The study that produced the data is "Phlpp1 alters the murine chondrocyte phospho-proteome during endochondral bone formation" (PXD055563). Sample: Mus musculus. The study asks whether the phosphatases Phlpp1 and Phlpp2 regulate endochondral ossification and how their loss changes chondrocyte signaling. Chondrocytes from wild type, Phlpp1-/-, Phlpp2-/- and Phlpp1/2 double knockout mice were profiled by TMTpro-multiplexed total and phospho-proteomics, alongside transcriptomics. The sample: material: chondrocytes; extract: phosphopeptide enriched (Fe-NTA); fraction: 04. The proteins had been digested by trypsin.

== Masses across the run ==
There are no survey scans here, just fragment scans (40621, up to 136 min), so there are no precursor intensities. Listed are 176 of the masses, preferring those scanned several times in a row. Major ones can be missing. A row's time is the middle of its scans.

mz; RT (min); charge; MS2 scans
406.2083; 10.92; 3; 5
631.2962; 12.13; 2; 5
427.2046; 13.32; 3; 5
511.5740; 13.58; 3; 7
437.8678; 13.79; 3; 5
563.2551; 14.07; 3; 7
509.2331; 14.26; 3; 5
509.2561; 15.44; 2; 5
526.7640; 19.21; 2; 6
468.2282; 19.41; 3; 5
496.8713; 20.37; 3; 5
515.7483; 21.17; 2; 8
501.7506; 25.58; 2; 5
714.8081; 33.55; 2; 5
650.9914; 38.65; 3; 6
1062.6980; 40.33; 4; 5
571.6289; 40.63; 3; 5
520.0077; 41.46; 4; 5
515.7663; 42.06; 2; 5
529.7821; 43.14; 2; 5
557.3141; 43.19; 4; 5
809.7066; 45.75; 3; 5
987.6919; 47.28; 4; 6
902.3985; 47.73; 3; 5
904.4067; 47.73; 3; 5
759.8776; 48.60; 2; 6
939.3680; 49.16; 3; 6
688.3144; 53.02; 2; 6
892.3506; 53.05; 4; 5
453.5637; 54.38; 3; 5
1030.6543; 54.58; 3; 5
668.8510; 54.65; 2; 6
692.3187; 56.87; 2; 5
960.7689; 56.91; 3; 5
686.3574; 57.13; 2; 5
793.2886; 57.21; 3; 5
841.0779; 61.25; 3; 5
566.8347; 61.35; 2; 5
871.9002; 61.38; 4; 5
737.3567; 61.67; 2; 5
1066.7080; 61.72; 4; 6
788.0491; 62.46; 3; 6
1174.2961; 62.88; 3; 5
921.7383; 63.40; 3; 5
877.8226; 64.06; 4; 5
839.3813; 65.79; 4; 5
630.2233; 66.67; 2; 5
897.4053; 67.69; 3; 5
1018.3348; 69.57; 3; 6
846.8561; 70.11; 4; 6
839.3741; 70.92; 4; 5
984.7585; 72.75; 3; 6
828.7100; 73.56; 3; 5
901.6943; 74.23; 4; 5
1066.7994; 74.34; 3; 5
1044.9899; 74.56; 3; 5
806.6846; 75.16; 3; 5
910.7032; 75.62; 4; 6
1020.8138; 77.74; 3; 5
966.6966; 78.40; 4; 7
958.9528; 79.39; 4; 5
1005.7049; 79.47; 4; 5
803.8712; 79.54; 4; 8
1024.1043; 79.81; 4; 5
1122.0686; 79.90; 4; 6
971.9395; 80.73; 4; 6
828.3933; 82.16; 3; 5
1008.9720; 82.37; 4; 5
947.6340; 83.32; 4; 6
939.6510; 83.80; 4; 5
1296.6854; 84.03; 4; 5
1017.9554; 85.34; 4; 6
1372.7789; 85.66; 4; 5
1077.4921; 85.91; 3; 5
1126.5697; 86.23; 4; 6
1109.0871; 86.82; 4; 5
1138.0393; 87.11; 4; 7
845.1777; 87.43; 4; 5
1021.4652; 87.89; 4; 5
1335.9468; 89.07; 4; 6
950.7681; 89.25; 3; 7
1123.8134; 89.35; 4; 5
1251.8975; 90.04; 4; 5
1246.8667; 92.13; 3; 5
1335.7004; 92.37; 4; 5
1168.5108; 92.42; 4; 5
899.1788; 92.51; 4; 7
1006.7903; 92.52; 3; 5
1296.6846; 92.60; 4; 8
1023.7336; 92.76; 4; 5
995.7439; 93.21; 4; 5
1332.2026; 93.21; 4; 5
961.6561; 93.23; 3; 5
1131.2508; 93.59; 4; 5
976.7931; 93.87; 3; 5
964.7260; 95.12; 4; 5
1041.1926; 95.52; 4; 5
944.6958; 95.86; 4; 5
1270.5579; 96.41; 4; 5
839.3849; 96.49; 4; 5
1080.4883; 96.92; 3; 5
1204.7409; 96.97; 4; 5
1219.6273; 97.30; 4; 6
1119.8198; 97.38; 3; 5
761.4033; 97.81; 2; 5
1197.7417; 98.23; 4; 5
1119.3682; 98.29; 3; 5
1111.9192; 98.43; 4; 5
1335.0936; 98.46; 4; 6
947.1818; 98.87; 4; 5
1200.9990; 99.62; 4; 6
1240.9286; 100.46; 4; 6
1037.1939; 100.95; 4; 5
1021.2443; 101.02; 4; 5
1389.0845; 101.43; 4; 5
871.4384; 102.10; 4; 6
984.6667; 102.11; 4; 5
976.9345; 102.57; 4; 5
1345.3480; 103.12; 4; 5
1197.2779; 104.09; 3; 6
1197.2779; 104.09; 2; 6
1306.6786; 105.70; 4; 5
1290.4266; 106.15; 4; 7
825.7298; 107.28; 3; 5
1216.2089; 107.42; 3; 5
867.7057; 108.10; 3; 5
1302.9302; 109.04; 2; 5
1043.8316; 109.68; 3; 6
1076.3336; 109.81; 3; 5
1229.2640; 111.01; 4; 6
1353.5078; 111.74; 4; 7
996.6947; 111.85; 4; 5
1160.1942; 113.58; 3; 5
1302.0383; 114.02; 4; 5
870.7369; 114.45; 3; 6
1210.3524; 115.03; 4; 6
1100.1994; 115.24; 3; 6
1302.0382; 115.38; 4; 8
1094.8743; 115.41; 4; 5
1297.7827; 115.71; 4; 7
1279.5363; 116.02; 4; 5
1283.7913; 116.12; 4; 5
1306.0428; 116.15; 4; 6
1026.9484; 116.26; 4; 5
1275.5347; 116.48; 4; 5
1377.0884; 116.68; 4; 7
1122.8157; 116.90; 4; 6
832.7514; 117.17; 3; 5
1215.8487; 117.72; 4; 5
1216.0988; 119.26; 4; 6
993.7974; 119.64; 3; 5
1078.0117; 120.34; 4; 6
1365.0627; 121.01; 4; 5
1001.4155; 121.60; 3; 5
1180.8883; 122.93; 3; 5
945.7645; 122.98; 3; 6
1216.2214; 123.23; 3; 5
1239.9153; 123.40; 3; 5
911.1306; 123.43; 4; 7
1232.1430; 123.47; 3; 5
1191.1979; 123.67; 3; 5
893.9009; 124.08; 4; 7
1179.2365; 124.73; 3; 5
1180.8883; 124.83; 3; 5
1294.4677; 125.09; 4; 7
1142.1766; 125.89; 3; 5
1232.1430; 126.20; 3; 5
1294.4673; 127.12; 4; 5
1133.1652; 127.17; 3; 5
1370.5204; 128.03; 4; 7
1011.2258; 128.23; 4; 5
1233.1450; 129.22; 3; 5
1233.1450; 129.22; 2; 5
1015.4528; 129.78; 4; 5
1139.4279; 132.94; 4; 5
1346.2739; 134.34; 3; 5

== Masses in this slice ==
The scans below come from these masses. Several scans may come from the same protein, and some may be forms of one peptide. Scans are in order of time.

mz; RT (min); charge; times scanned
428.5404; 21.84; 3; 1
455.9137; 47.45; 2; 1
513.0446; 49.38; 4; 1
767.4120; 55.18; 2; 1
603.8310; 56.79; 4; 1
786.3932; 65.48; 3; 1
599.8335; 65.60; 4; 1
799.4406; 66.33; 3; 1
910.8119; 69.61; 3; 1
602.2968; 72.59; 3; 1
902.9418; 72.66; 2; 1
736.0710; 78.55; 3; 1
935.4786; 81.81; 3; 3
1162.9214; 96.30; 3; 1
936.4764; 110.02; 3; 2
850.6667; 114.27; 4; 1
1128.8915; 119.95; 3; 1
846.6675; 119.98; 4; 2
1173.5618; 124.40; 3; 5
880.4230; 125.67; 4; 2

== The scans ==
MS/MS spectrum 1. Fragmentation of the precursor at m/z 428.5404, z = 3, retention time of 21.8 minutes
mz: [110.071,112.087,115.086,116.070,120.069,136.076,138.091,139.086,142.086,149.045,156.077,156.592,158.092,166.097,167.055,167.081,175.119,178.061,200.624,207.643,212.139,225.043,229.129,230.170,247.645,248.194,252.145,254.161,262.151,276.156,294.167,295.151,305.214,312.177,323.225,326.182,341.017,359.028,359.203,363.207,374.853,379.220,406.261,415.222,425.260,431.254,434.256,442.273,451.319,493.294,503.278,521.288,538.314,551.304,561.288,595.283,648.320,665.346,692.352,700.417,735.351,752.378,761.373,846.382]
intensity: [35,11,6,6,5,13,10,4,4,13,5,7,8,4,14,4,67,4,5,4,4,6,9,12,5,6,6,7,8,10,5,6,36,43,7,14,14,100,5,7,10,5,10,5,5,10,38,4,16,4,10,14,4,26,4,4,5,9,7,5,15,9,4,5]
Rank 1: (tmtpro)-ESNGS(ph)IHR
Conf.: 99%
Explained peaks:
| m/z | ion |
|---|---|
| 175.119 | y1 |
| 312.177 | y2 |
| 434.256 | b1 |
| 305.214 | tag ion |
| 110.071 | imm(H) |
| 551.304 | y5-H3PO4 |
| 521.288 | b2 |
| 112.087 | imm(R-NH3) |
| 406.261 | a1 |
| 276.156 | y5-H3PO4++ |
| 503.278 | b2-H2O |
| 665.346 | y6-H3PO4 |
| 752.378 | y7-H3PO4 |
| 158.092 | y1-NH3 |
| 692.352 | b4 |
| 156.592 | y2++ |
| 295.151 | y2-NH3 |
| 294.167 | y2-H2O |
| 247.645 | y4-H3PO4++ |
| 425.260 | y3 |
| 493.294 | a2 |
| 761.373 | b5-H3PO4 |

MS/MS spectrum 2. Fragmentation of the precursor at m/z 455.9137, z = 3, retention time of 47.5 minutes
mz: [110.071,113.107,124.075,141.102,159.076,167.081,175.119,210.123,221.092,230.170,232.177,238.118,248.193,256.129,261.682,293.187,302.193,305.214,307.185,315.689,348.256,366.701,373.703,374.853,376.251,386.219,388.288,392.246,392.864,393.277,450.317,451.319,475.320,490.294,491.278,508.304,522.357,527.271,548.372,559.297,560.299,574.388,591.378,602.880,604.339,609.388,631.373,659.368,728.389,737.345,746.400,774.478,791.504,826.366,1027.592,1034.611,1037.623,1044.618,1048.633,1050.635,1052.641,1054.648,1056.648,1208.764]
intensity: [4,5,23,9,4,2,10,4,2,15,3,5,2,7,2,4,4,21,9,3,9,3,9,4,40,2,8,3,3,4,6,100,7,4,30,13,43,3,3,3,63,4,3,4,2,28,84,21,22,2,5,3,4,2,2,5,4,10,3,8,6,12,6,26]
Rank 1: (tmtpro)-ADS(ph)VSAK(tmtpro)
Conf.: 99%
Explained peaks:
| m/z | ion |
|---|---|
| 451.319 | y1 |
| 560.299 | b3-H3PO4 |
| 522.357 | y2 |
| 376.251 | b1 |
| 491.278 | b2 |
| 609.388 | y3 |
| 305.214 | tag ion |
| 659.368 | b4-H3PO4 |
| 348.256 | a1 |
| 746.400 | b5-H3PO4 |
| 159.076 | int SA |
| 591.378 | y3-H2O |
| 261.682 | y2++ |
| 826.366 | b5-H2O |

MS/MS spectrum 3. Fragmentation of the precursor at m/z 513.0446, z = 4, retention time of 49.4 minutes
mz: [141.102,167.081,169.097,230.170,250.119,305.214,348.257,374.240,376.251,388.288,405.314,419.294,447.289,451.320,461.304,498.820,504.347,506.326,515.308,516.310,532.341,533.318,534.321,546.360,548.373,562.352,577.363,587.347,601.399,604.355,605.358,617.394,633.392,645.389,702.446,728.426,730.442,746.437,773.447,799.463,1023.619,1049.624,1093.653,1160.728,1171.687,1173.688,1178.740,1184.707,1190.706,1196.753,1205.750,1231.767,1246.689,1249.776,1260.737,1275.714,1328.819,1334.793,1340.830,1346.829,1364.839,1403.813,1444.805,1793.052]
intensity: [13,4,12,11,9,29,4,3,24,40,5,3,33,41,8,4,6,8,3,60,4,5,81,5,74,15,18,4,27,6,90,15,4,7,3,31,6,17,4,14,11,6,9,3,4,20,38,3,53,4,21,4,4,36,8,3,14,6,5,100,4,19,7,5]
Rank 1: (tmtpro)-AASAPAK(tmtpro)ES(ph)PK(tmtpro)
Conf.: 99%
Explained peaks:
| m/z | ion |
|---|---|
| 1346.829 | y7-H3PO4 |
| 605.358 | b4 |
| 534.321 | b3 |
| 548.373 | y2 |
| 516.310 | b3-H2O |
| 451.320 | y1 |
| 1178.740 | y5-H3PO4 |
| 1249.776 | y6-H3PO4 |
| 447.289 | b2 |
| 305.214 | tag ion |
| 601.399 | int PAK(tmtpro) |
| 376.251 | b1 |
| 1205.750 | b7 |
| 1403.813 | b9-H3PO4 |
| 577.363 | a4 |
| 746.437 | y4-H3PO4 |
| 562.352 | int K(tmtpro)E |
| 617.394 | y3-H3PO4 |
| 141.102 | int AP-CO |
| 169.097 | int AP |
| 506.326 | a3 |
| 1444.805 | y7 |
| 504.347 | int AK(tmtpro) |
| 730.442 | int PAK(tmtpro)E |
| 1334.793 | b8 |
| 348.257 | a1 |
| 587.347 | b4-H2O |
| 773.447 | b6 |
| 633.392 | int AK(tmtpro)E |
| 419.294 | a2 |

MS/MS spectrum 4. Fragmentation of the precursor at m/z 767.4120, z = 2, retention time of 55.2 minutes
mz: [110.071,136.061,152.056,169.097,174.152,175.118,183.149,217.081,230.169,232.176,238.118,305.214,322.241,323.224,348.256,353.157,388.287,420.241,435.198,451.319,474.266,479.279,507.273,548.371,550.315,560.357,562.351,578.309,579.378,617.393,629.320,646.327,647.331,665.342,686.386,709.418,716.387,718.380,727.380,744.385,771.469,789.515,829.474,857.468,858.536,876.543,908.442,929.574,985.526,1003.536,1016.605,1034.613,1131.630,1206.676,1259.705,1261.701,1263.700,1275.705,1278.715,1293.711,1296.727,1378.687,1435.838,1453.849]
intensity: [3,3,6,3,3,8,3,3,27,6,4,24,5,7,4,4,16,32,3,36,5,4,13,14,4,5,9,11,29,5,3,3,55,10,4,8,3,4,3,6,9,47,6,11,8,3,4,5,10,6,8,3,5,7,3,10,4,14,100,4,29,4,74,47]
Rank 1: (tmtpro)-DSAS(ph)PIQK(tmtpro)
Conf.: 99%
Explained peaks:
| m/z | ion |
|---|---|
| 647.331 | b4-H3PO4 |
| 789.515 | y4 |
| 451.319 | y1 |
| 420.241 | b1 |
| 579.378 | y2 |
| 305.214 | tag ion |
| 507.273 | b2 |
| 857.468 | b6-H3PO4 |
| 578.309 | b3 |
| 985.526 | b7-H3PO4 |
| 562.351 | y2-NH3 |
| 1016.605 | y7-H3PO4 |
| 858.536 | y5-H3PO4 |
| 744.385 | b5-H3PO4 |
| 929.574 | y6-H3PO4 |
| 550.315 | a3 |
| 479.279 | a2 |

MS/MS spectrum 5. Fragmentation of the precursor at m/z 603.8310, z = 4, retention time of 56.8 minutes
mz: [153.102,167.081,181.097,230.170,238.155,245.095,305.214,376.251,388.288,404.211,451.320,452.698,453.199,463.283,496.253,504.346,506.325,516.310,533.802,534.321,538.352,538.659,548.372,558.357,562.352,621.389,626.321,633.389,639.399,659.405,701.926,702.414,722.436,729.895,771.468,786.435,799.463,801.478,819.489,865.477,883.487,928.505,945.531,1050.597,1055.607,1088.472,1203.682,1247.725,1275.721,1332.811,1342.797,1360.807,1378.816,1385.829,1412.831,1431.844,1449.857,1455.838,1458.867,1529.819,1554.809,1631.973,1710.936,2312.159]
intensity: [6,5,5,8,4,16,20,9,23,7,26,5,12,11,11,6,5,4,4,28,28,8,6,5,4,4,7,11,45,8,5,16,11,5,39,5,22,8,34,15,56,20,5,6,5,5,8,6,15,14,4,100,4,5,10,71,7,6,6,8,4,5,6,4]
Rank 1: (tmtpro)-ASAVS(ph)PEK(tmtpro)APM(ox)TSK(tmtpro)
Conf.: 99%
Explained peaks:
| m/z | ion |
|---|---|
| 1360.807 | b8-H3PO4 |
| 1431.844 | b9-H3PO4 |
| 883.487 | y5 |
| 639.399 | y3 |
| 819.489 | y5-CH4SO |
| 538.352 | y2 |
| 534.321 | b3 |
| 451.320 | y1 |
| 799.463 | b6-H3PO4 |
| 305.214 | tag ion |
| 928.505 | b7-H3PO4 |
| 702.414 | b5-H3PO4 |
| 245.095 | int PM(ox) |
| 865.477 | y5-H2O |
| 633.389 | b4 |
| 722.436 | y4-CH4SO |
| 463.283 | b2 |
| 376.251 | b1 |
| 659.405 | int PEK(tmtpro) |
| 1529.819 | b9 |
| 504.346 | int K(tmtpro)A |
| 786.435 | y4 |
| 506.325 | a3 |
| 729.895 | b8++ |
| 621.389 | y3-H2O |
| 562.352 | int EK(tmtpro) |
| 516.310 | b3-H2O |

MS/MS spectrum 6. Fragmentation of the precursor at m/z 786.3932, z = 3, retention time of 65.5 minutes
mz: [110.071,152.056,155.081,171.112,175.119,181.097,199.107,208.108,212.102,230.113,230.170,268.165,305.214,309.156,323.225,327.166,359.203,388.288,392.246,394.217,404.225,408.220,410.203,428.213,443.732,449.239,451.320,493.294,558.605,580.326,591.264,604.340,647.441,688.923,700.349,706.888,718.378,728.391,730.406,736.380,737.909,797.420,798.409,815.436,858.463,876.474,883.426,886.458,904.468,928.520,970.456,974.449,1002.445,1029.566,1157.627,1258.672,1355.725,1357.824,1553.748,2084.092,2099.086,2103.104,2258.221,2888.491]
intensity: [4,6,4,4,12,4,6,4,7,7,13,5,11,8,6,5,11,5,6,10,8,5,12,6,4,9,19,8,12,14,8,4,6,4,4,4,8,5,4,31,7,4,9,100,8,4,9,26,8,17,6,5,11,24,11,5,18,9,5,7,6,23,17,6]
Rank 1: (tmtpro)-STSSS(ph)PAPTQTLPNSITQR
Conf.: 75%
Next best: (tmtpro)-STSS(ph)SPAPTQTLPNSITQR (25%)
The fragments leave the site open.
Explained peaks for the leading candidate:
| m/z | ion |
|---|---|
| 815.436 | y7 |
| 736.380 | b5-H3PO4 |
| 1029.566 | y9 |
| 1355.725 | y12 |
| 928.520 | y8 |
| 580.326 | b3 |
| 175.119 | y1 |
| 305.214 | tag ion |
| 1157.627 | y10 |
| 1002.445 | b7 |
| 798.409 | y7-NH3 |
| 904.468 | b7-H3PO4 |
| 309.156 | int PTQ-H2O |
| 493.294 | b2 |
| 718.378 | y6 |
| 404.225 | y3 |
| 230.113 | int TQ |
| 212.102 | int PN |
| 199.107 | int PT |
| 428.213 | int PTQT |
| 392.246 | b1 |
| 1258.672 | y11 |
| 408.220 | y7++ |
| 974.449 | a7 |
| 327.166 | int PTQ |
| 171.112 | int PT-CO |
| 604.340 | y5 |
| 181.097 | int PT-H2O |
| 797.420 | y7-H2O |

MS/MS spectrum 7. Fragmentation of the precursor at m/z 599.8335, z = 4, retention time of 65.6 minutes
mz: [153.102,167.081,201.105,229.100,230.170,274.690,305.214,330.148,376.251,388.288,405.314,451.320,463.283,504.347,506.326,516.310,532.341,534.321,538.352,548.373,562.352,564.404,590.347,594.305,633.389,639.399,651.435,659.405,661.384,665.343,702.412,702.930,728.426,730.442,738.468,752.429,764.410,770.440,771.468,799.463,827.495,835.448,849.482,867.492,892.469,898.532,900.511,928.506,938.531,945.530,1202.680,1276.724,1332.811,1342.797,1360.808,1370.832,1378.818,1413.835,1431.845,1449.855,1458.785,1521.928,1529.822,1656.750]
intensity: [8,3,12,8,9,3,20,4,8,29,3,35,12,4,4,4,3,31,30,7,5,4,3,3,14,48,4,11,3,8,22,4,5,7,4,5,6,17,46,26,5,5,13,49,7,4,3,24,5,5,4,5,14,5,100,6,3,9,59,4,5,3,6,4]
Against scan 5, this peptide measures about 15.99 Da lighter. The peaks in common include that scan's b1, b2, b3, b4, b9, y1, y2 and y3. Moved by the same mass: that scan's y4 to 770.440, y5 to 867.492.
Rank 1: (tmtpro)-ASAVS(ph)PEK(tmtpro)APMTSK(tmtpro)
Conf.: 99%
Explained peaks:
| m/z | ion |
|---|---|
| 1360.808 | b8-H3PO4 |
| 1431.845 | b9-H3PO4 |
| 867.492 | y5 |
| 639.399 | y3 |
| 451.320 | y1 |
| 534.321 | b3 |
| 538.352 | y2 |
| 799.463 | b6-H3PO4 |
| 928.506 | b7-H3PO4 |
| 702.412 | b5-H3PO4 |
| 305.214 | tag ion |
| 770.440 | y4 |
| 633.389 | b4 |
| 849.482 | y5-H2O |
| 201.105 | int PM-CO |
| 463.283 | b2 |
| 659.405 | int PEK(tmtpro) |
| 229.100 | int PM |
| 376.251 | b1 |
| 730.442 | int PEK(tmtpro)A |
| 1370.832 | y7 |
| 1529.822 | b9 |
| 1458.785 | b8 |
| 562.352 | int EK(tmtpro) |
| 827.495 | int PEK(tmtpro)AP |
| 752.429 | y4-H2O |
| 938.531 | y6 |
| 506.326 | a3 |
| 504.347 | int K(tmtpro)A |
| 516.310 | b3-H2O |
| 330.148 | int PMT |

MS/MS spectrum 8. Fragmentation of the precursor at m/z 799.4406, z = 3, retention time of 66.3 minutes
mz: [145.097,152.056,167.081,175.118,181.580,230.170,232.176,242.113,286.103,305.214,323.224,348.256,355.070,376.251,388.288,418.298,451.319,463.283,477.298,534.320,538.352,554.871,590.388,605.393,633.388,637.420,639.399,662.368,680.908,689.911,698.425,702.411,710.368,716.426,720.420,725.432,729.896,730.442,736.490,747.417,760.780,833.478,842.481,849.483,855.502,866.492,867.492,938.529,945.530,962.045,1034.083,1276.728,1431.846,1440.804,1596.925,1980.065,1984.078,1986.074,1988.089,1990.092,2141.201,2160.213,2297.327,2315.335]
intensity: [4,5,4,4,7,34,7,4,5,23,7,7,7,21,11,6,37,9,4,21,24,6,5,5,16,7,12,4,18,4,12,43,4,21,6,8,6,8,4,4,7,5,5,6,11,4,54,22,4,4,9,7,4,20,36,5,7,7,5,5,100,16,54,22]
The same neutral mass as scan 7, in a different charge state. The peaks in common include scan 7's b2, b3, b4, y1, y2, y3, y5 and y6.
Rank 1: (tmtpro)-ASAVS(ph)PEK(tmtpro)APMTSK(tmtpro)
Conf.: 99%
Explained peaks:
| m/z | ion |
|---|---|
| 867.492 | y5 |
| 702.411 | b5-H3PO4 |
| 451.319 | y1 |
| 1596.925 | y9 |
| 538.352 | y2 |
| 305.214 | tag ion |
| 938.529 | y6 |
| 534.320 | b3 |
| 376.251 | b1 |
| 716.426 | b9-H3PO4++ |
| 680.908 | b8-H3PO4++ |
| 633.388 | b4 |
| 639.399 | y3 |
| 463.283 | b2 |
| 730.442 | int PEK(tmtpro)A |
| 348.256 | a1 |
| 849.483 | y5-H2O |
| 729.896 | b8++ |
| 833.478 | y10-H3PO4++ |
| 605.393 | a4 |
| 962.045 | y13-H3PO4++ |
| 1431.846 | b9-H3PO4 |

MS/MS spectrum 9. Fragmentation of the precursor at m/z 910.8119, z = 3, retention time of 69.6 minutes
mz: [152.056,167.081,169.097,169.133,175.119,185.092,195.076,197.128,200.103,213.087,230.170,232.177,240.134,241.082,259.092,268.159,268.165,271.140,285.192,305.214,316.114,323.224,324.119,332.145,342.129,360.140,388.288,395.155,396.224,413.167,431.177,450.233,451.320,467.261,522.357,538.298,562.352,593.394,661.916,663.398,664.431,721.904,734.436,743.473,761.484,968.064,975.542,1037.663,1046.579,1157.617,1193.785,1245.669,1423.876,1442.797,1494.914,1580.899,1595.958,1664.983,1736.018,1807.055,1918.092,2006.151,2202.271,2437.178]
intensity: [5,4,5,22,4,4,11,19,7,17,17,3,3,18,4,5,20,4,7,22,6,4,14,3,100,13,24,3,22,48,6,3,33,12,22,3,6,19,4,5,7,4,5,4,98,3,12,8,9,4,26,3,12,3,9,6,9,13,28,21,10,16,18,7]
Rank 1: (ac)-SETAPVAQAAS(ph)TATEK(tmtpro)PAAAK(tmtpro)
Conf.: 90%
Next best: (ac)-SETAPVAQAAST(ph)ATEK(tmtpro)PAAAK(tmtpro) (10%)
The fragments leave the site open.
Explained peaks for the leading candidate:
| m/z | ion |
|---|---|
| 342.129 | b3-H2O |
| 761.484 | y5 |
| 413.167 | b4-H2O |
| 451.320 | y1 |
| 1736.018 | y12-H3PO4 |
| 1193.785 | y6 |
| 305.214 | tag ion |
| 522.357 | y2 |
| 169.133 | int PV-CO |
| 396.224 | int PVAQ |
| 1807.055 | y13-H3PO4 |
| 268.165 | int APV |
| 197.128 | int PV |
| 593.394 | y3 |
| 2202.271 | y17-H3PO4 |
| 241.082 | b2-H2O |
| 2006.151 | y15-H3PO4 |
| 360.140 | b3 |
| 1664.983 | y11-H3PO4 |
| 467.261 | int PVAQA |
| 1423.876 | y8 |
| 1494.914 | y9 |
| 1595.958 | y10 |
| 200.103 | int AQ |
| 664.431 | y4 |
| 431.177 | b4 |
| 562.352 | int EK(tmtpro) |
| 663.398 | int TEK(tmtpro) |
| 734.436 | int ATEK(tmtpro) |
| 169.097 | int AP |
| 259.092 | b2 |
| 661.916 | y7++ |
| 271.140 | int AQA |
| 240.134 | int PAA |
| 332.145 | a3 |
| 538.298 | int PVAQAA |
| 968.064 | y14-H3PO4++ |

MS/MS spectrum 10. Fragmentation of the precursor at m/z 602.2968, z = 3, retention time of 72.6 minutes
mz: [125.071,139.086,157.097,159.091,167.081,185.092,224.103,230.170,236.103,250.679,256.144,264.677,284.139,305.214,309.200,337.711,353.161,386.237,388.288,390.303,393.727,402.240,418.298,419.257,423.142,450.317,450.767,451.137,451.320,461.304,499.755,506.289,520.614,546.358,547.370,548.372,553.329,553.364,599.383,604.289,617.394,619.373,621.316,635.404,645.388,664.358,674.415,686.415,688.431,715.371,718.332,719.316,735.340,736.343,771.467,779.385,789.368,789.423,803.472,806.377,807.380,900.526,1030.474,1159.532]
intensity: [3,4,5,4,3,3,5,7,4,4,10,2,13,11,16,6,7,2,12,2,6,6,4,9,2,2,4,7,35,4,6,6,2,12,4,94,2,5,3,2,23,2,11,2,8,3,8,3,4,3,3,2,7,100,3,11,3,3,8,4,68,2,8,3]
Rank 1: (tmtpro)-NSDDAPWS(ph)PK(tmtpro)
Conf.: 99%
Explained peaks:
| m/z | ion |
|---|---|
| 736.343 | b4 |
| 548.372 | y2 |
| 807.380 | b5 |
| 451.320 | y1 |
| 617.394 | y3-H3PO4 |
| 309.200 | y3-H3PO4++ |
| 284.139 | int PW |
| 621.316 | b3 |
| 305.214 | tag ion |
| 779.385 | a5 |
| 256.144 | int PW-CO |
| 419.257 | b1 |
| 803.472 | y4-H3PO4 |
| 451.137 | int PWS(ph) |
| 506.289 | b2 |
| 499.755 | y5++ |
| 402.240 | y4-H3PO4++ |
| 159.091 | imm(W) |
| 450.767 | y5-H3PO4++ |
| 789.368 | b5-H2O |
| 715.371 | y3 |
| 1159.532 | b8-H3PO4 |
| 718.332 | b4-H2O |
| 900.526 | y5-H3PO4 |
| 719.316 | b4-NH3 |
| 604.289 | b3-NH3 |

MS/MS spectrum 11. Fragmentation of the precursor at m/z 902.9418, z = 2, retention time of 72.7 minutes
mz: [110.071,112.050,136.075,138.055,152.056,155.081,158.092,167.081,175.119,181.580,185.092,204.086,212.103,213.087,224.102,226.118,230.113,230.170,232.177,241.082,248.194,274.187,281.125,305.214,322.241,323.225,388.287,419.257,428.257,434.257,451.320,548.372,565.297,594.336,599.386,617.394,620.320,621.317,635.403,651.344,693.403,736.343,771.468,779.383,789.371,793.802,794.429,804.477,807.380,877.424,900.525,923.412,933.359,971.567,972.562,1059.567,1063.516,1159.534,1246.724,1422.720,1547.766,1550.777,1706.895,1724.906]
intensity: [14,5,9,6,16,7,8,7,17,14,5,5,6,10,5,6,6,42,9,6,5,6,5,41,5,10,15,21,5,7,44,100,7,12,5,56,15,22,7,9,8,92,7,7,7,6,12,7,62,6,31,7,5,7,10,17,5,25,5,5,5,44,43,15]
Same neutral mass as scan 10, at another charge and at about the same time. Shared peaks include scan 10's b1, b3, b4, b5, y1 and y2.
Rank 1: (tmtpro)-NSDDAPWS(ph)PK(tmtpro)
Conf.: 99%
Explained peaks:
| m/z | ion |
|---|---|
| 548.372 | y2 |
| 736.343 | b4 |
| 807.380 | b5 |
| 617.394 | y3-H3PO4 |
| 451.320 | y1 |
| 305.214 | tag ion |
| 900.525 | y5-H3PO4 |
| 1159.534 | b8-H3PO4 |
| 621.317 | b3 |
| 419.257 | b1 |
| 779.383 | a5 |
| 789.371 | b5-H2O |
| 971.567 | y6-H3PO4 |

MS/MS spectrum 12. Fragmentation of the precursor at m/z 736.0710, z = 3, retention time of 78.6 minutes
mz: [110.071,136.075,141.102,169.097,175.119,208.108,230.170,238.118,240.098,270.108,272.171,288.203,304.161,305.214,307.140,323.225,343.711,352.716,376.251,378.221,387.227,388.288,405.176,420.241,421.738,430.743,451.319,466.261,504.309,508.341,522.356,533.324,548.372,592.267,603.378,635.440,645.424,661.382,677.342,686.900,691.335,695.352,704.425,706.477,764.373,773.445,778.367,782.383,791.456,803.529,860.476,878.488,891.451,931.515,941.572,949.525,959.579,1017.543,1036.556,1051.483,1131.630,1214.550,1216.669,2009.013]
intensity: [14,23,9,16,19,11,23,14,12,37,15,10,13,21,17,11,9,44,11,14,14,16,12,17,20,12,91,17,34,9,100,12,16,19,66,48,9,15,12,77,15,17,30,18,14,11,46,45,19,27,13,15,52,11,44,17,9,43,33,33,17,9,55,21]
Rank 1: (tmtpro)-AGAVTSSASLSS(ph)PALAK(tmtpro)
Conf.: 85%
Next best: (tmtpro)-AGAVTSSASLS(ph)SPALAK(tmtpro) (10%)
The fragments leave the site open.
Explained peaks for the leading candidate:
| m/z | ion |
|---|---|
| 522.356 | y2 |
| 451.319 | y1 |
| 603.378 | b4 |
| 635.440 | y3 |
| 504.309 | b3 |
| 1036.556 | b9 |
| 704.425 | b5 |
| 803.529 | y5 |
| 305.214 | tag ion |
| 791.456 | b6 |
| 706.477 | y4 |
| 949.525 | b8 |
| 1131.630 | b10-H2O |
| 878.488 | b7 |
| 860.476 | b7-H2O |
| 931.515 | b8-H2O |
| 376.251 | b1 |
| 773.445 | b6-H2O |
| 959.579 | y7-H3PO4 |

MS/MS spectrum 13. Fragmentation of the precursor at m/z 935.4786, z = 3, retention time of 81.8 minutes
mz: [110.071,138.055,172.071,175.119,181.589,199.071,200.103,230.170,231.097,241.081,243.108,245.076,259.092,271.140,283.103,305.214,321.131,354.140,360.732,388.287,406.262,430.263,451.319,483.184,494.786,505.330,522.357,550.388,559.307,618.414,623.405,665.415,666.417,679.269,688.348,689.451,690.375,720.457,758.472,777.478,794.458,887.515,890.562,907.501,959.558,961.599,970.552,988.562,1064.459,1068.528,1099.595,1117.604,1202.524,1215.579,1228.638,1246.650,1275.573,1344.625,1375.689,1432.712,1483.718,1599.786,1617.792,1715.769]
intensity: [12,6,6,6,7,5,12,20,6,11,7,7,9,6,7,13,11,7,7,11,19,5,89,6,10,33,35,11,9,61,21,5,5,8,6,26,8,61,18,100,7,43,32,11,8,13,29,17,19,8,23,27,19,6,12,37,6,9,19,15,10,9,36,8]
Rank 1: (tmtpro)-TVLAS(ph)ETEEEGNAQALGPTAK(tmtpro)
Conf.: 99%
Explained peaks:
| m/z | ion |
|---|---|
| 777.478 | y5 |
| 451.319 | y1 |
| 720.457 | y4 |
| 618.414 | b3 |
| 887.515 | b6-H3PO4 |
| 1246.650 | b9-H3PO4 |
| 1617.792 | b13-H3PO4 |
| 522.357 | y2 |
| 505.330 | b2 |
| 890.562 | y6 |
| 1117.604 | b8-H3PO4 |
| 689.451 | b4 |
| 623.405 | y3 |
| 406.262 | b1 |
| 1375.689 | b10-H3PO4 |
| 758.472 | b5-H3PO4 |
| 988.562 | b7-H3PO4 |
| 1432.712 | b11-H3PO4 |
| 305.214 | tag ion |
| 961.599 | y7 |
| 200.103 | int AQ |
| 241.081 | int EE-H2O |
| 259.092 | int EE |
| 1344.625 | b9 |
| 1715.769 | b13 |
| 1068.528 | b7-H2O |
| 360.732 | y4++ |
| 243.108 | int GNA |
| 172.071 | int GN |
| 1215.579 | b8 |
| 271.140 | int AQA |
| 231.097 | int ET |

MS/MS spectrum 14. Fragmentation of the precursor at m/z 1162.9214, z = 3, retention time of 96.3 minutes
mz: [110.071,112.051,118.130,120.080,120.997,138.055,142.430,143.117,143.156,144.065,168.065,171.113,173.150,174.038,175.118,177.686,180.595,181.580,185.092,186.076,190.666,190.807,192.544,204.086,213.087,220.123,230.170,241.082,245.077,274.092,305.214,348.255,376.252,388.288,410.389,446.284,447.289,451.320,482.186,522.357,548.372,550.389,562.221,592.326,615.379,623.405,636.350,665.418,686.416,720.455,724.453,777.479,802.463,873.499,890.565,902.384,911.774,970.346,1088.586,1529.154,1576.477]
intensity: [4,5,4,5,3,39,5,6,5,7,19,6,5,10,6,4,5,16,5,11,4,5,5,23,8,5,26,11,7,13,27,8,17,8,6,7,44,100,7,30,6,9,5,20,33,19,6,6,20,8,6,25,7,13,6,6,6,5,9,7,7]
Relative to scan 13, the neutral mass is about 682.33 Da heavier. Recurring here: that scan's y1, y2, y3, y4, y5 and y6. Moved by the same mass: scan 13's b1 to 1088.586 (b8 here).
Rank 1: (tmtpro)-SAEPLANTVLAS(ph)ETEEEGNAQALGPTAK(tmtpro)
Conf.: 55%
Next best: (tmtpro)-SAEPLANTVLASET(ph)EEEGNAQALGPTAK(tmtpro) (20%); (tmtpro)-SAEPLANT(ph)VLASETEEEGNAQALGPTAK(tmtpro) (10%)
The fragments leave the site open.
Explained peaks for the leading candidate:
| m/z | ion |
|---|---|
| 451.320 | y1 |
| 522.357 | y2 |
| 305.214 | tag ion |
| 777.479 | y5 |
| 592.326 | b3 |
| 623.405 | y3 |
| 873.499 | b6 |
| 1088.586 | b8 |
| 720.455 | y4 |
| 802.463 | b5 |
| 890.565 | y6 |

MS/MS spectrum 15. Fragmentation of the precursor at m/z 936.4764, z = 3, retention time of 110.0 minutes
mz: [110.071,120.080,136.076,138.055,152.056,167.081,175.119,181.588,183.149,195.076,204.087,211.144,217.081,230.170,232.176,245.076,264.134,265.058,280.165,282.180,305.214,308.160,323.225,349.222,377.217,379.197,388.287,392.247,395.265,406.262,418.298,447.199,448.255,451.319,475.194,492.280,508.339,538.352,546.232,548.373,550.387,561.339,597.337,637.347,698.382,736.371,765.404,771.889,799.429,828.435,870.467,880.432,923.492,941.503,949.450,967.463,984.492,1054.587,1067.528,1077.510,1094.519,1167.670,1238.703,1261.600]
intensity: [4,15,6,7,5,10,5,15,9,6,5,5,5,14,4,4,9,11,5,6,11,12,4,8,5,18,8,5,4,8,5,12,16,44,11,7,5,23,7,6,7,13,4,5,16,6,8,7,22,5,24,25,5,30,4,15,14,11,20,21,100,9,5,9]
Rank 1: (tmtpro)-TSGSQDSQPS(ph)PLALLAATC(cam)SK(tmtpro)
Conf.: 95%
Explained peaks:
| m/z | ion |
|---|---|
| 451.319 | y1 |
| 941.503 | y6 |
| 880.432 | b6 |
| 870.467 | y5 |
| 538.352 | y2 |
| 799.429 | y4 |
| 1077.510 | b8-H2O |
| 698.382 | y3 |
| 967.463 | b7 |
| 305.214 | tag ion |
| 475.194 | int PS(ph)PL |
| 1054.587 | y7 |
| 1167.670 | y8 |
| 1261.600 | b10-H3PO4 |
| 765.404 | b5 |
| 406.262 | b1 |
| 546.232 | int PS(ph)PLA |
| 282.180 | int PLA |
| 637.347 | b4 |
| 923.492 | y6-H2O |
| 1238.703 | y9 |
| 395.265 | int PLAL |
| 949.450 | b7-H2O |

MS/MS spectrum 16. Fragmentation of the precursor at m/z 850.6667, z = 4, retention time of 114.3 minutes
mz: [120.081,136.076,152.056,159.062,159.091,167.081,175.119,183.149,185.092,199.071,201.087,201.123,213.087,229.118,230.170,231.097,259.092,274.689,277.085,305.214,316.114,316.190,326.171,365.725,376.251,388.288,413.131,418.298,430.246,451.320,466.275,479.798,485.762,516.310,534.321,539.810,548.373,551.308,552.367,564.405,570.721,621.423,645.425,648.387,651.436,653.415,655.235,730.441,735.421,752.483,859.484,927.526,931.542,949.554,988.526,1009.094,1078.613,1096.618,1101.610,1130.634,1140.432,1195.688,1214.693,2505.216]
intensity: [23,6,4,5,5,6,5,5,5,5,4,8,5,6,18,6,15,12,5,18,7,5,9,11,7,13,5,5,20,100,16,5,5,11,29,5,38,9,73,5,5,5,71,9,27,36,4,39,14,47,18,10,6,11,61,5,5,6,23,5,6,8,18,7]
Rank 1: (tmtpro)-AASPVEELLTM(ox)EDEGNS(ph)DM(ox)LVVTTK(tmtpro)
Conf.: 60%
Next best: (tmtpro)-AASPVEELLT(ph)M(ox)EDEGNSDM(ox)LVVTTK(tmtpro) (25%)
The fragments leave the site open.
Explained peaks for the leading candidate:
| m/z | ion |
|---|---|
| 451.320 | y1 |
| 552.367 | y2 |
| 988.526 | b7 |
| 752.483 | y4 |
| 730.441 | b5 |
| 653.415 | y3 |
| 534.321 | b3 |
| 1101.610 | b8 |
| 859.484 | b6 |
| 305.214 | tag ion |
| 1214.693 | b9 |
| 259.092 | int EE |
| 516.310 | b3-H2O |
| 326.171 | int PVE |
| 201.123 | int VT |
| 376.251 | b1 |
| 229.118 | int VE |
| 167.081 | int SP-H2O |
| 231.097 | int EE-CO |
| 185.092 | int SP |
| 277.085 | int M(ox)E |

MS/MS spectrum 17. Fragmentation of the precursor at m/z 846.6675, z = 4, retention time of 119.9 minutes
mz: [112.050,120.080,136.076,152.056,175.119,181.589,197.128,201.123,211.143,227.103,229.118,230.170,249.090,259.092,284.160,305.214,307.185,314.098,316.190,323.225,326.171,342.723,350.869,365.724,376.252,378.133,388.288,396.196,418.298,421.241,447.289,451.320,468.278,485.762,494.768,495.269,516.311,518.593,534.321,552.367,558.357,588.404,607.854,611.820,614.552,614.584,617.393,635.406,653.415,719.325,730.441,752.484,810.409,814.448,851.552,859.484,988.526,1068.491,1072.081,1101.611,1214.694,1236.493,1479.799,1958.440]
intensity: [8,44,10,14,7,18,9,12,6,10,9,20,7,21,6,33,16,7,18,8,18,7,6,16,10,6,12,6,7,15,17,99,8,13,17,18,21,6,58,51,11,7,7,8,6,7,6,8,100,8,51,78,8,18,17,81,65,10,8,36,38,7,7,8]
Rank 1: (tmtpro)-AASPVEELLTM(ox)EDEGNS(ph)DMLVVTTK(tmtpro)
Conf.: 70%
Next best: (tmtpro)-AASPVEELLT(ph)MEDEGNSDM(ox)LVVTTK(tmtpro) (20%); (tmtpro)-AASPVEELLT(ph)M(ox)EDEGNSDMLVVTTK(tmtpro) (10%)
The fragments leave the site open.
Explained peaks for the leading candidate:
| m/z | ion |
|---|---|
| 653.415 | y3 |
| 451.320 | y1 |
| 859.484 | b6 |
| 752.484 | y4 |
| 988.526 | b7 |
| 534.321 | b3 |
| 552.367 | y2 |
| 730.441 | b5 |
| 1214.694 | b9 |
| 1101.611 | b8 |
| 305.214 | tag ion |
| 516.311 | b3-H2O |
| 259.092 | int EE |
| 326.171 | int PVE |
| 447.289 | b2 |
| 851.552 | y5 |
| 201.123 | int VT |
| 376.252 | b1 |
| 229.118 | int VE |
| 197.128 | int PV |
| 635.406 | y3-H2O |
| 249.090 | int TM(ox) |
| 284.160 | int SPV |
| 378.133 | int TM(ox)E |

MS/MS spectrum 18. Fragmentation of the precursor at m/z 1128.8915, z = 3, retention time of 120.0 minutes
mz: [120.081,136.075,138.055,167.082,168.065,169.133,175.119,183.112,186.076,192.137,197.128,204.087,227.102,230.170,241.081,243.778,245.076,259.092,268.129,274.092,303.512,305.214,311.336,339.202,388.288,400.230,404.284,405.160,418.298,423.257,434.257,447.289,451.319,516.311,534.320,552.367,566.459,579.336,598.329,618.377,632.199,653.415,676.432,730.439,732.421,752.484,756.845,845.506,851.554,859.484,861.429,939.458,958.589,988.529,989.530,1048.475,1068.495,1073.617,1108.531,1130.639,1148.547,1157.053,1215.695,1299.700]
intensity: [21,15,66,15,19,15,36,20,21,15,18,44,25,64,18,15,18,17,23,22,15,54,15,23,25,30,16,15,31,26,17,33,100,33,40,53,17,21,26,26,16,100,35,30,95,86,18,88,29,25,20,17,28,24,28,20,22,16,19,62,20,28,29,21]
Rank 1: (tmtpro)-AASPVEELLT(ph)MEDEGNSDM(ox)LVVTTK(tmtpro) as its M+1 isotope
Conf.: 45%
Next best: (tmtpro)-AASPVEELLTM(ox)EDEGNS(ph)DMLVVTTK(tmtpro) as its M+1 isotope (25%); (tmtpro)-AASPVEELLT(ph)M(ox)EDEGNSDMLVVTTK(tmtpro) as its M+1 isotope (20%)
The fragments leave the site open.
Explained peaks for the leading candidate:
| m/z | ion |
|---|---|
| 451.319 | y1 |
| 653.415 | y3 |
| 752.484 | y4 |
| 305.214 | tag ion |
| 552.367 | y2 |
| 534.320 | b3 |
| 447.289 | b2 |
| 516.311 | b3-H2O |
| 730.439 | b5 |
| 851.554 | y5 |
| 989.530 | b7 13C |
| 859.484 | b6 |
| 988.529 | b7 |

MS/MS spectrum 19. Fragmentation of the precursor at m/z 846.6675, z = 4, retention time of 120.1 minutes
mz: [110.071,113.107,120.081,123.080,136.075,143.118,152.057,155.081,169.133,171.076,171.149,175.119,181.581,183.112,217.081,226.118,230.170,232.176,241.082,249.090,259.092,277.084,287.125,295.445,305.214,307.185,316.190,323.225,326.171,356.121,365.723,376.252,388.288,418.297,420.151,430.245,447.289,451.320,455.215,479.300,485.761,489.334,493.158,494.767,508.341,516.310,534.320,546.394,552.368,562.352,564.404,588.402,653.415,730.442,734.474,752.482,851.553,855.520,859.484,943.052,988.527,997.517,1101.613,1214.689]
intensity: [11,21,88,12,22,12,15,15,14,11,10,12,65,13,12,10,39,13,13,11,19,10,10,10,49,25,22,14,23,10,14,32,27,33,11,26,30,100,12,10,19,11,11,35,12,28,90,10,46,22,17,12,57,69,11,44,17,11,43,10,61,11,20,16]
Rank 1: (tmtpro)-AASPVEELLTM(ox)EDEGNS(ph)DMLVVTTK(tmtpro)
Conf.: 45%
Next best: (tmtpro)-AASPVEELLT(ph)MEDEGNSDM(ox)LVVTTK(tmtpro) (30%); (tmtpro)-AASPVEELLT(ph)M(ox)EDEGNSDMLVVTTK(tmtpro) (20%)
The fragments leave the site open.
Explained peaks for the leading candidate:
| m/z | ion |
|---|---|
| 451.320 | y1 |
| 534.320 | b3 |
| 730.442 | b5 |
| 988.527 | b7 |
| 653.415 | y3 |
| 305.214 | tag ion |
| 552.368 | y2 |
| 752.482 | y4 |
| 859.484 | b6 |
| 376.252 | b1 |
| 447.289 | b2 |
| 516.310 | b3-H2O |
| 326.171 | int PVE |
| 1101.613 | b8 |
| 259.092 | int EE |
| 851.553 | y5 |
| 1214.689 | b9 |
| 241.082 | int EE-H2O |
| 455.215 | int PVEE |
| 734.474 | y4-H2O |
| 493.158 | int TM(ox)ED |
| 249.090 | int TM(ox) |
| 277.084 | int M(ox)E |

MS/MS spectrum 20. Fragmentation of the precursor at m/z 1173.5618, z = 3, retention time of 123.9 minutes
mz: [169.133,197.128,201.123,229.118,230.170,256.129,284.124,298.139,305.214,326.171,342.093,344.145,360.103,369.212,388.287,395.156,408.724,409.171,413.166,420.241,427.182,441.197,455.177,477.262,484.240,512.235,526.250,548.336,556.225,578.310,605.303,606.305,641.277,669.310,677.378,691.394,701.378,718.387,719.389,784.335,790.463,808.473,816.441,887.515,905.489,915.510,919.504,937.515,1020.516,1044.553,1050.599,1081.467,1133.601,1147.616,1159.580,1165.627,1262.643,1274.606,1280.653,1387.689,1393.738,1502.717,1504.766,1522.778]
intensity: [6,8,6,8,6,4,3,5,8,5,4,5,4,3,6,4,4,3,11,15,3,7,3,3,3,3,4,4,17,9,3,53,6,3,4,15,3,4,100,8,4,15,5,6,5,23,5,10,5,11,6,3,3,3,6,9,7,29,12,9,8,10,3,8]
Rank 1: (tmtpro)-DGELPVEDDIDLS(ph)DVELDDLEK(tmtpro)DEL
Conf.: 99%
Explained peaks:
| m/z | ion |
|---|---|
| 719.389 | b4 |
| 606.305 | b3 |
| 1274.606 | b9 |
| 915.510 | b6 |
| 556.225 | int PVEDD |
| 808.473 | y4 |
| 420.241 | b1 |
| 691.394 | a4 |
| 1280.653 | y8 |
| 1044.553 | b7 |
| 937.515 | y5 |
| 1502.717 | b11 |
| 1165.627 | y7 |
| 1387.689 | b10 |
| 578.310 | a3 |
| 1522.778 | y10 |
| 305.214 | tag ion |
| 197.128 | int PV |
| 229.118 | int VE |
| 1393.738 | y9 |
| 441.197 | int PVED |
| 1262.643 | y8-H2O |
| 1159.580 | b8 |
| 1050.599 | y6 |
| 201.123 | int VE-CO |
| 887.515 | a6 |
| 169.133 | int PV-CO |
| 344.145 | int VED |
| 816.441 | b5 |
| 326.171 | int PVE |
| 919.504 | y5-H2O |
| 790.463 | y4-H2O |
| 677.378 | int EK(tmtpro)D |
| 548.336 | int K(tmtpro)D |
| 360.103 | int EDD |
| 342.093 | int EDD-H2O |
| 1147.616 | y7-H2O |
| 701.378 | b4-H2O |
| 1504.766 | y10-H2O |
| 669.310 | int PVEDDI |
| 477.262 | b2 |

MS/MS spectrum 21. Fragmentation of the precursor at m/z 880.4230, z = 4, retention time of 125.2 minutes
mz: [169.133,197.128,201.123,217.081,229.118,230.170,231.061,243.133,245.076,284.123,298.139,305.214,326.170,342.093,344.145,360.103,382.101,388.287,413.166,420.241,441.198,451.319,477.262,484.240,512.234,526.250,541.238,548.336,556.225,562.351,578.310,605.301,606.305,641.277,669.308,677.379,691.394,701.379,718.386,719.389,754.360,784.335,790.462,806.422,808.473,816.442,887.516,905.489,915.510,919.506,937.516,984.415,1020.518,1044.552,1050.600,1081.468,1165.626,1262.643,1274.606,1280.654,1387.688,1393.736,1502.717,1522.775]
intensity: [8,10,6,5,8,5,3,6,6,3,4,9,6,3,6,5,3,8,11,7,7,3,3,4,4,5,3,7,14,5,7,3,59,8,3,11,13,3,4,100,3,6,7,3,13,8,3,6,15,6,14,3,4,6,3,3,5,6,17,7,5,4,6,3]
Same neutral mass as scan 20, at another charge. Recurring here: that scan's b11, y4, y5, y6, y7, y8, y9 and y10.
Rank 1: (tmtpro)-DGELPVEDDIDLS(ph)DVELDDLEK(tmtpro)DEL
Conf.: 99%
Explained peaks:
| m/z | ion |
|---|---|
| 719.389 | b4 |
| 606.305 | b3 |
| 1274.606 | b9 |
| 915.510 | b6 |
| 556.225 | int PVEDD |
| 937.516 | y5 |
| 808.473 | y4 |
| 691.394 | a4 |
| 677.379 | int EK(tmtpro)D |
| 197.128 | int PV |
| 305.214 | tag ion |
| 229.118 | int VE |
| 169.133 | int PV-CO |
| 816.442 | b5 |
| 578.310 | a3 |
| 548.336 | int K(tmtpro)D |
| 420.241 | b1 |
| 441.198 | int PVED |
| 790.462 | y4-H2O |
| 1280.654 | y8 |
| 1502.717 | b11 |
| 245.076 | int ED |
| 1262.643 | y8-H2O |
| 243.133 | y2-H2O |
| 919.506 | y5-H2O |
| 344.145 | int VED |
| 326.170 | int PVE |
| 201.123 | int VE-CO |
| 1044.552 | b7 |
| 562.351 | int EK(tmtpro) |
| 1387.688 | b10 |
| 360.103 | int EDD |
| 217.081 | int ED-CO |
| 1165.626 | y7 |
| 1393.736 | y9 |
| 1522.775 | y10 |
| 1050.600 | y6 |
| 342.093 | int EDD-H2O |
| 701.379 | b4-H2O |
| 669.308 | int PVEDDI |
| 806.422 | int EK(tmtpro)DE |
| 887.516 | a6 |
| 382.101 | int S(ph)DV |
| 477.262 | b2 |
| 231.061 | int DD |

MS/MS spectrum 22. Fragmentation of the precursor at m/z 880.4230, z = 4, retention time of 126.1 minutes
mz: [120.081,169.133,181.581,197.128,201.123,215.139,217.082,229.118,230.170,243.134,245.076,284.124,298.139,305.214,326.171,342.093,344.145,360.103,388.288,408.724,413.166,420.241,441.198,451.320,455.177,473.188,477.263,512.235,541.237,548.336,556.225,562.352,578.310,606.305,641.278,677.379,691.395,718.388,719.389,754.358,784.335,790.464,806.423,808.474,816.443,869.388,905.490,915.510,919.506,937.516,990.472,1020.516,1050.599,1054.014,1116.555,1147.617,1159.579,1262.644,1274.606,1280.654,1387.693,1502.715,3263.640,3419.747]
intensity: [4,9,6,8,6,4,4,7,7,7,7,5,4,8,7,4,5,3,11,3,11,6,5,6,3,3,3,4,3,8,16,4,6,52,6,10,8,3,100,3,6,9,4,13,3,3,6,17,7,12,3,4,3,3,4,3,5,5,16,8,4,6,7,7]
Same precursor as scan 21. The peaks in common include that scan's b6, b9, b10, b11, y4, y5, y6 and y8.
Rank 1: (tmtpro)-DGELPVEDDIDLS(ph)DVELDDLEK(tmtpro)DEL
Conf.: 99%
Explained peaks:
| m/z | ion |
|---|---|
| 719.389 | b4 |
| 606.305 | b3 |
| 915.510 | b6 |
| 1274.606 | b9 |
| 556.225 | int PVEDD |
| 808.474 | y4 |
| 937.516 | y5 |
| 677.379 | int EK(tmtpro)D |
| 790.464 | y4-H2O |
| 169.133 | int PV-CO |
| 197.128 | int PV |
| 305.214 | tag ion |
| 1280.654 | y8 |
| 548.336 | int K(tmtpro)D |
| 691.395 | a4 |
| 243.134 | y2-H2O |
| 326.171 | int PVE |
| 229.118 | int VE |
| 245.076 | int ED |
| 919.506 | y5-H2O |
| 420.241 | b1 |
| 201.123 | int VE-CO |
| 1502.715 | b11 |
| 578.310 | a3 |
| 441.198 | int PVED |
| 1159.579 | b8 |
| 344.145 | int VED |
| 1262.644 | y8-H2O |
| 1387.693 | b10 |
| 562.352 | int EK(tmtpro) |
| 806.423 | int EK(tmtpro)DE |
| 342.093 | int EDD-H2O |
| 217.082 | int ED-CO |
| 360.103 | int EDD |
| 816.443 | b5 |
| 473.188 | int EDDI |
| 477.263 | b2 |
| 1147.617 | y7-H2O |
| 1050.599 | y6 |

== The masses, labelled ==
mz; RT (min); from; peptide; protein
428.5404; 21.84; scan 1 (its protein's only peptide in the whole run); (tmtpro)-ESNGS(ph)IHR; Pard6g (rests on one peptide)
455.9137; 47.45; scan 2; (tmtpro)-ADS(ph)VSAK(tmtpro); Tcof1
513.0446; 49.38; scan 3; (tmtpro)-AASAPAK(tmtpro)ES(ph)PK(tmtpro); Tcof1
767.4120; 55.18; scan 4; (tmtpro)-DSAS(ph)PIQK(tmtpro); Tcof1
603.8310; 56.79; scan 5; (tmtpro)-ASAVS(ph)PEK(tmtpro)APM(ox)TSK(tmtpro); Tcof1
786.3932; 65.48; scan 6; (tmtpro)-STSSS(ph)PAPTQTLPNSITQR (site uncertain); Tcof1
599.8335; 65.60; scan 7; (tmtpro)-ASAVS(ph)PEK(tmtpro)APMTSK(tmtpro); Tcof1
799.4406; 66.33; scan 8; (tmtpro)-ASAVS(ph)PEK(tmtpro)APMTSK(tmtpro); Tcof1
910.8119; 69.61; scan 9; (ac)-SETAPVAQAAS(ph)TATEK(tmtpro)PAAAK(tmtpro) (site uncertain); H1-1
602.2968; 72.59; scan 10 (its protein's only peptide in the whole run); (tmtpro)-NSDDAPWS(ph)PK(tmtpro); Phf8 (rests on one peptide)
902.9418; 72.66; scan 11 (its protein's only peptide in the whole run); (tmtpro)-NSDDAPWS(ph)PK(tmtpro); Phf8 (rests on one peptide)
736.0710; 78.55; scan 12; (tmtpro)-AGAVTSSASLSS(ph)PALAK(tmtpro) (site uncertain); Tcof1
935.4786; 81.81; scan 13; (tmtpro)-TVLAS(ph)ETEEEGNAQALGPTAK(tmtpro); Tcof1
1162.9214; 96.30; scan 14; (tmtpro)-SAEPLANTVLAS(ph)ETEEEGNAQALGPTAK(tmtpro) (site uncertain); Tcof1
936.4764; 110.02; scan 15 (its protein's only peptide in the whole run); (tmtpro)-TSGSQDSQPS(ph)PLALLAATC(cam)SK(tmtpro); Sp4 (rests on one peptide)
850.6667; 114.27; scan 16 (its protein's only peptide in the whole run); (tmtpro)-AASPVEELLTM(ox)EDEGNS(ph)DM(ox)LVVTTK(tmtpro) (site uncertain); Tax1bp1 (rests on one peptide)
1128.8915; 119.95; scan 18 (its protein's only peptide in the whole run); (tmtpro)-AASPVEELLT(ph)MEDEGNSDM(ox)LVVTTK(tmtpro) as its M+1 isotope (site uncertain); Tax1bp1 (rests on one peptide)
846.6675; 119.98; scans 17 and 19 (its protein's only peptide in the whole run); (tmtpro)-AASPVEELLTM(ox)EDEGNS(ph)DMLVVTTK(tmtpro) (site uncertain); Tax1bp1 (rests on one peptide)
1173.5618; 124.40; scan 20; (tmtpro)-DGELPVEDDIDLS(ph)DVELDDLEK(tmtpro)DEL; Pdia6
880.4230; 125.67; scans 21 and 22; (tmtpro)-DGELPVEDDIDLS(ph)DVELDDLEK(tmtpro)DEL; Pdia6

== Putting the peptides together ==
- Scans 2, 3, 4, 5, 6, 7, 8, 12, 13 and 14: 8 peptides of Treacle protein (Tcof1, O08784). These scans cover residues 158-185, 307-313, 582-598, 786-796, 1124-1142, 1212-1225 and 1300-1307 of its 1320 residues.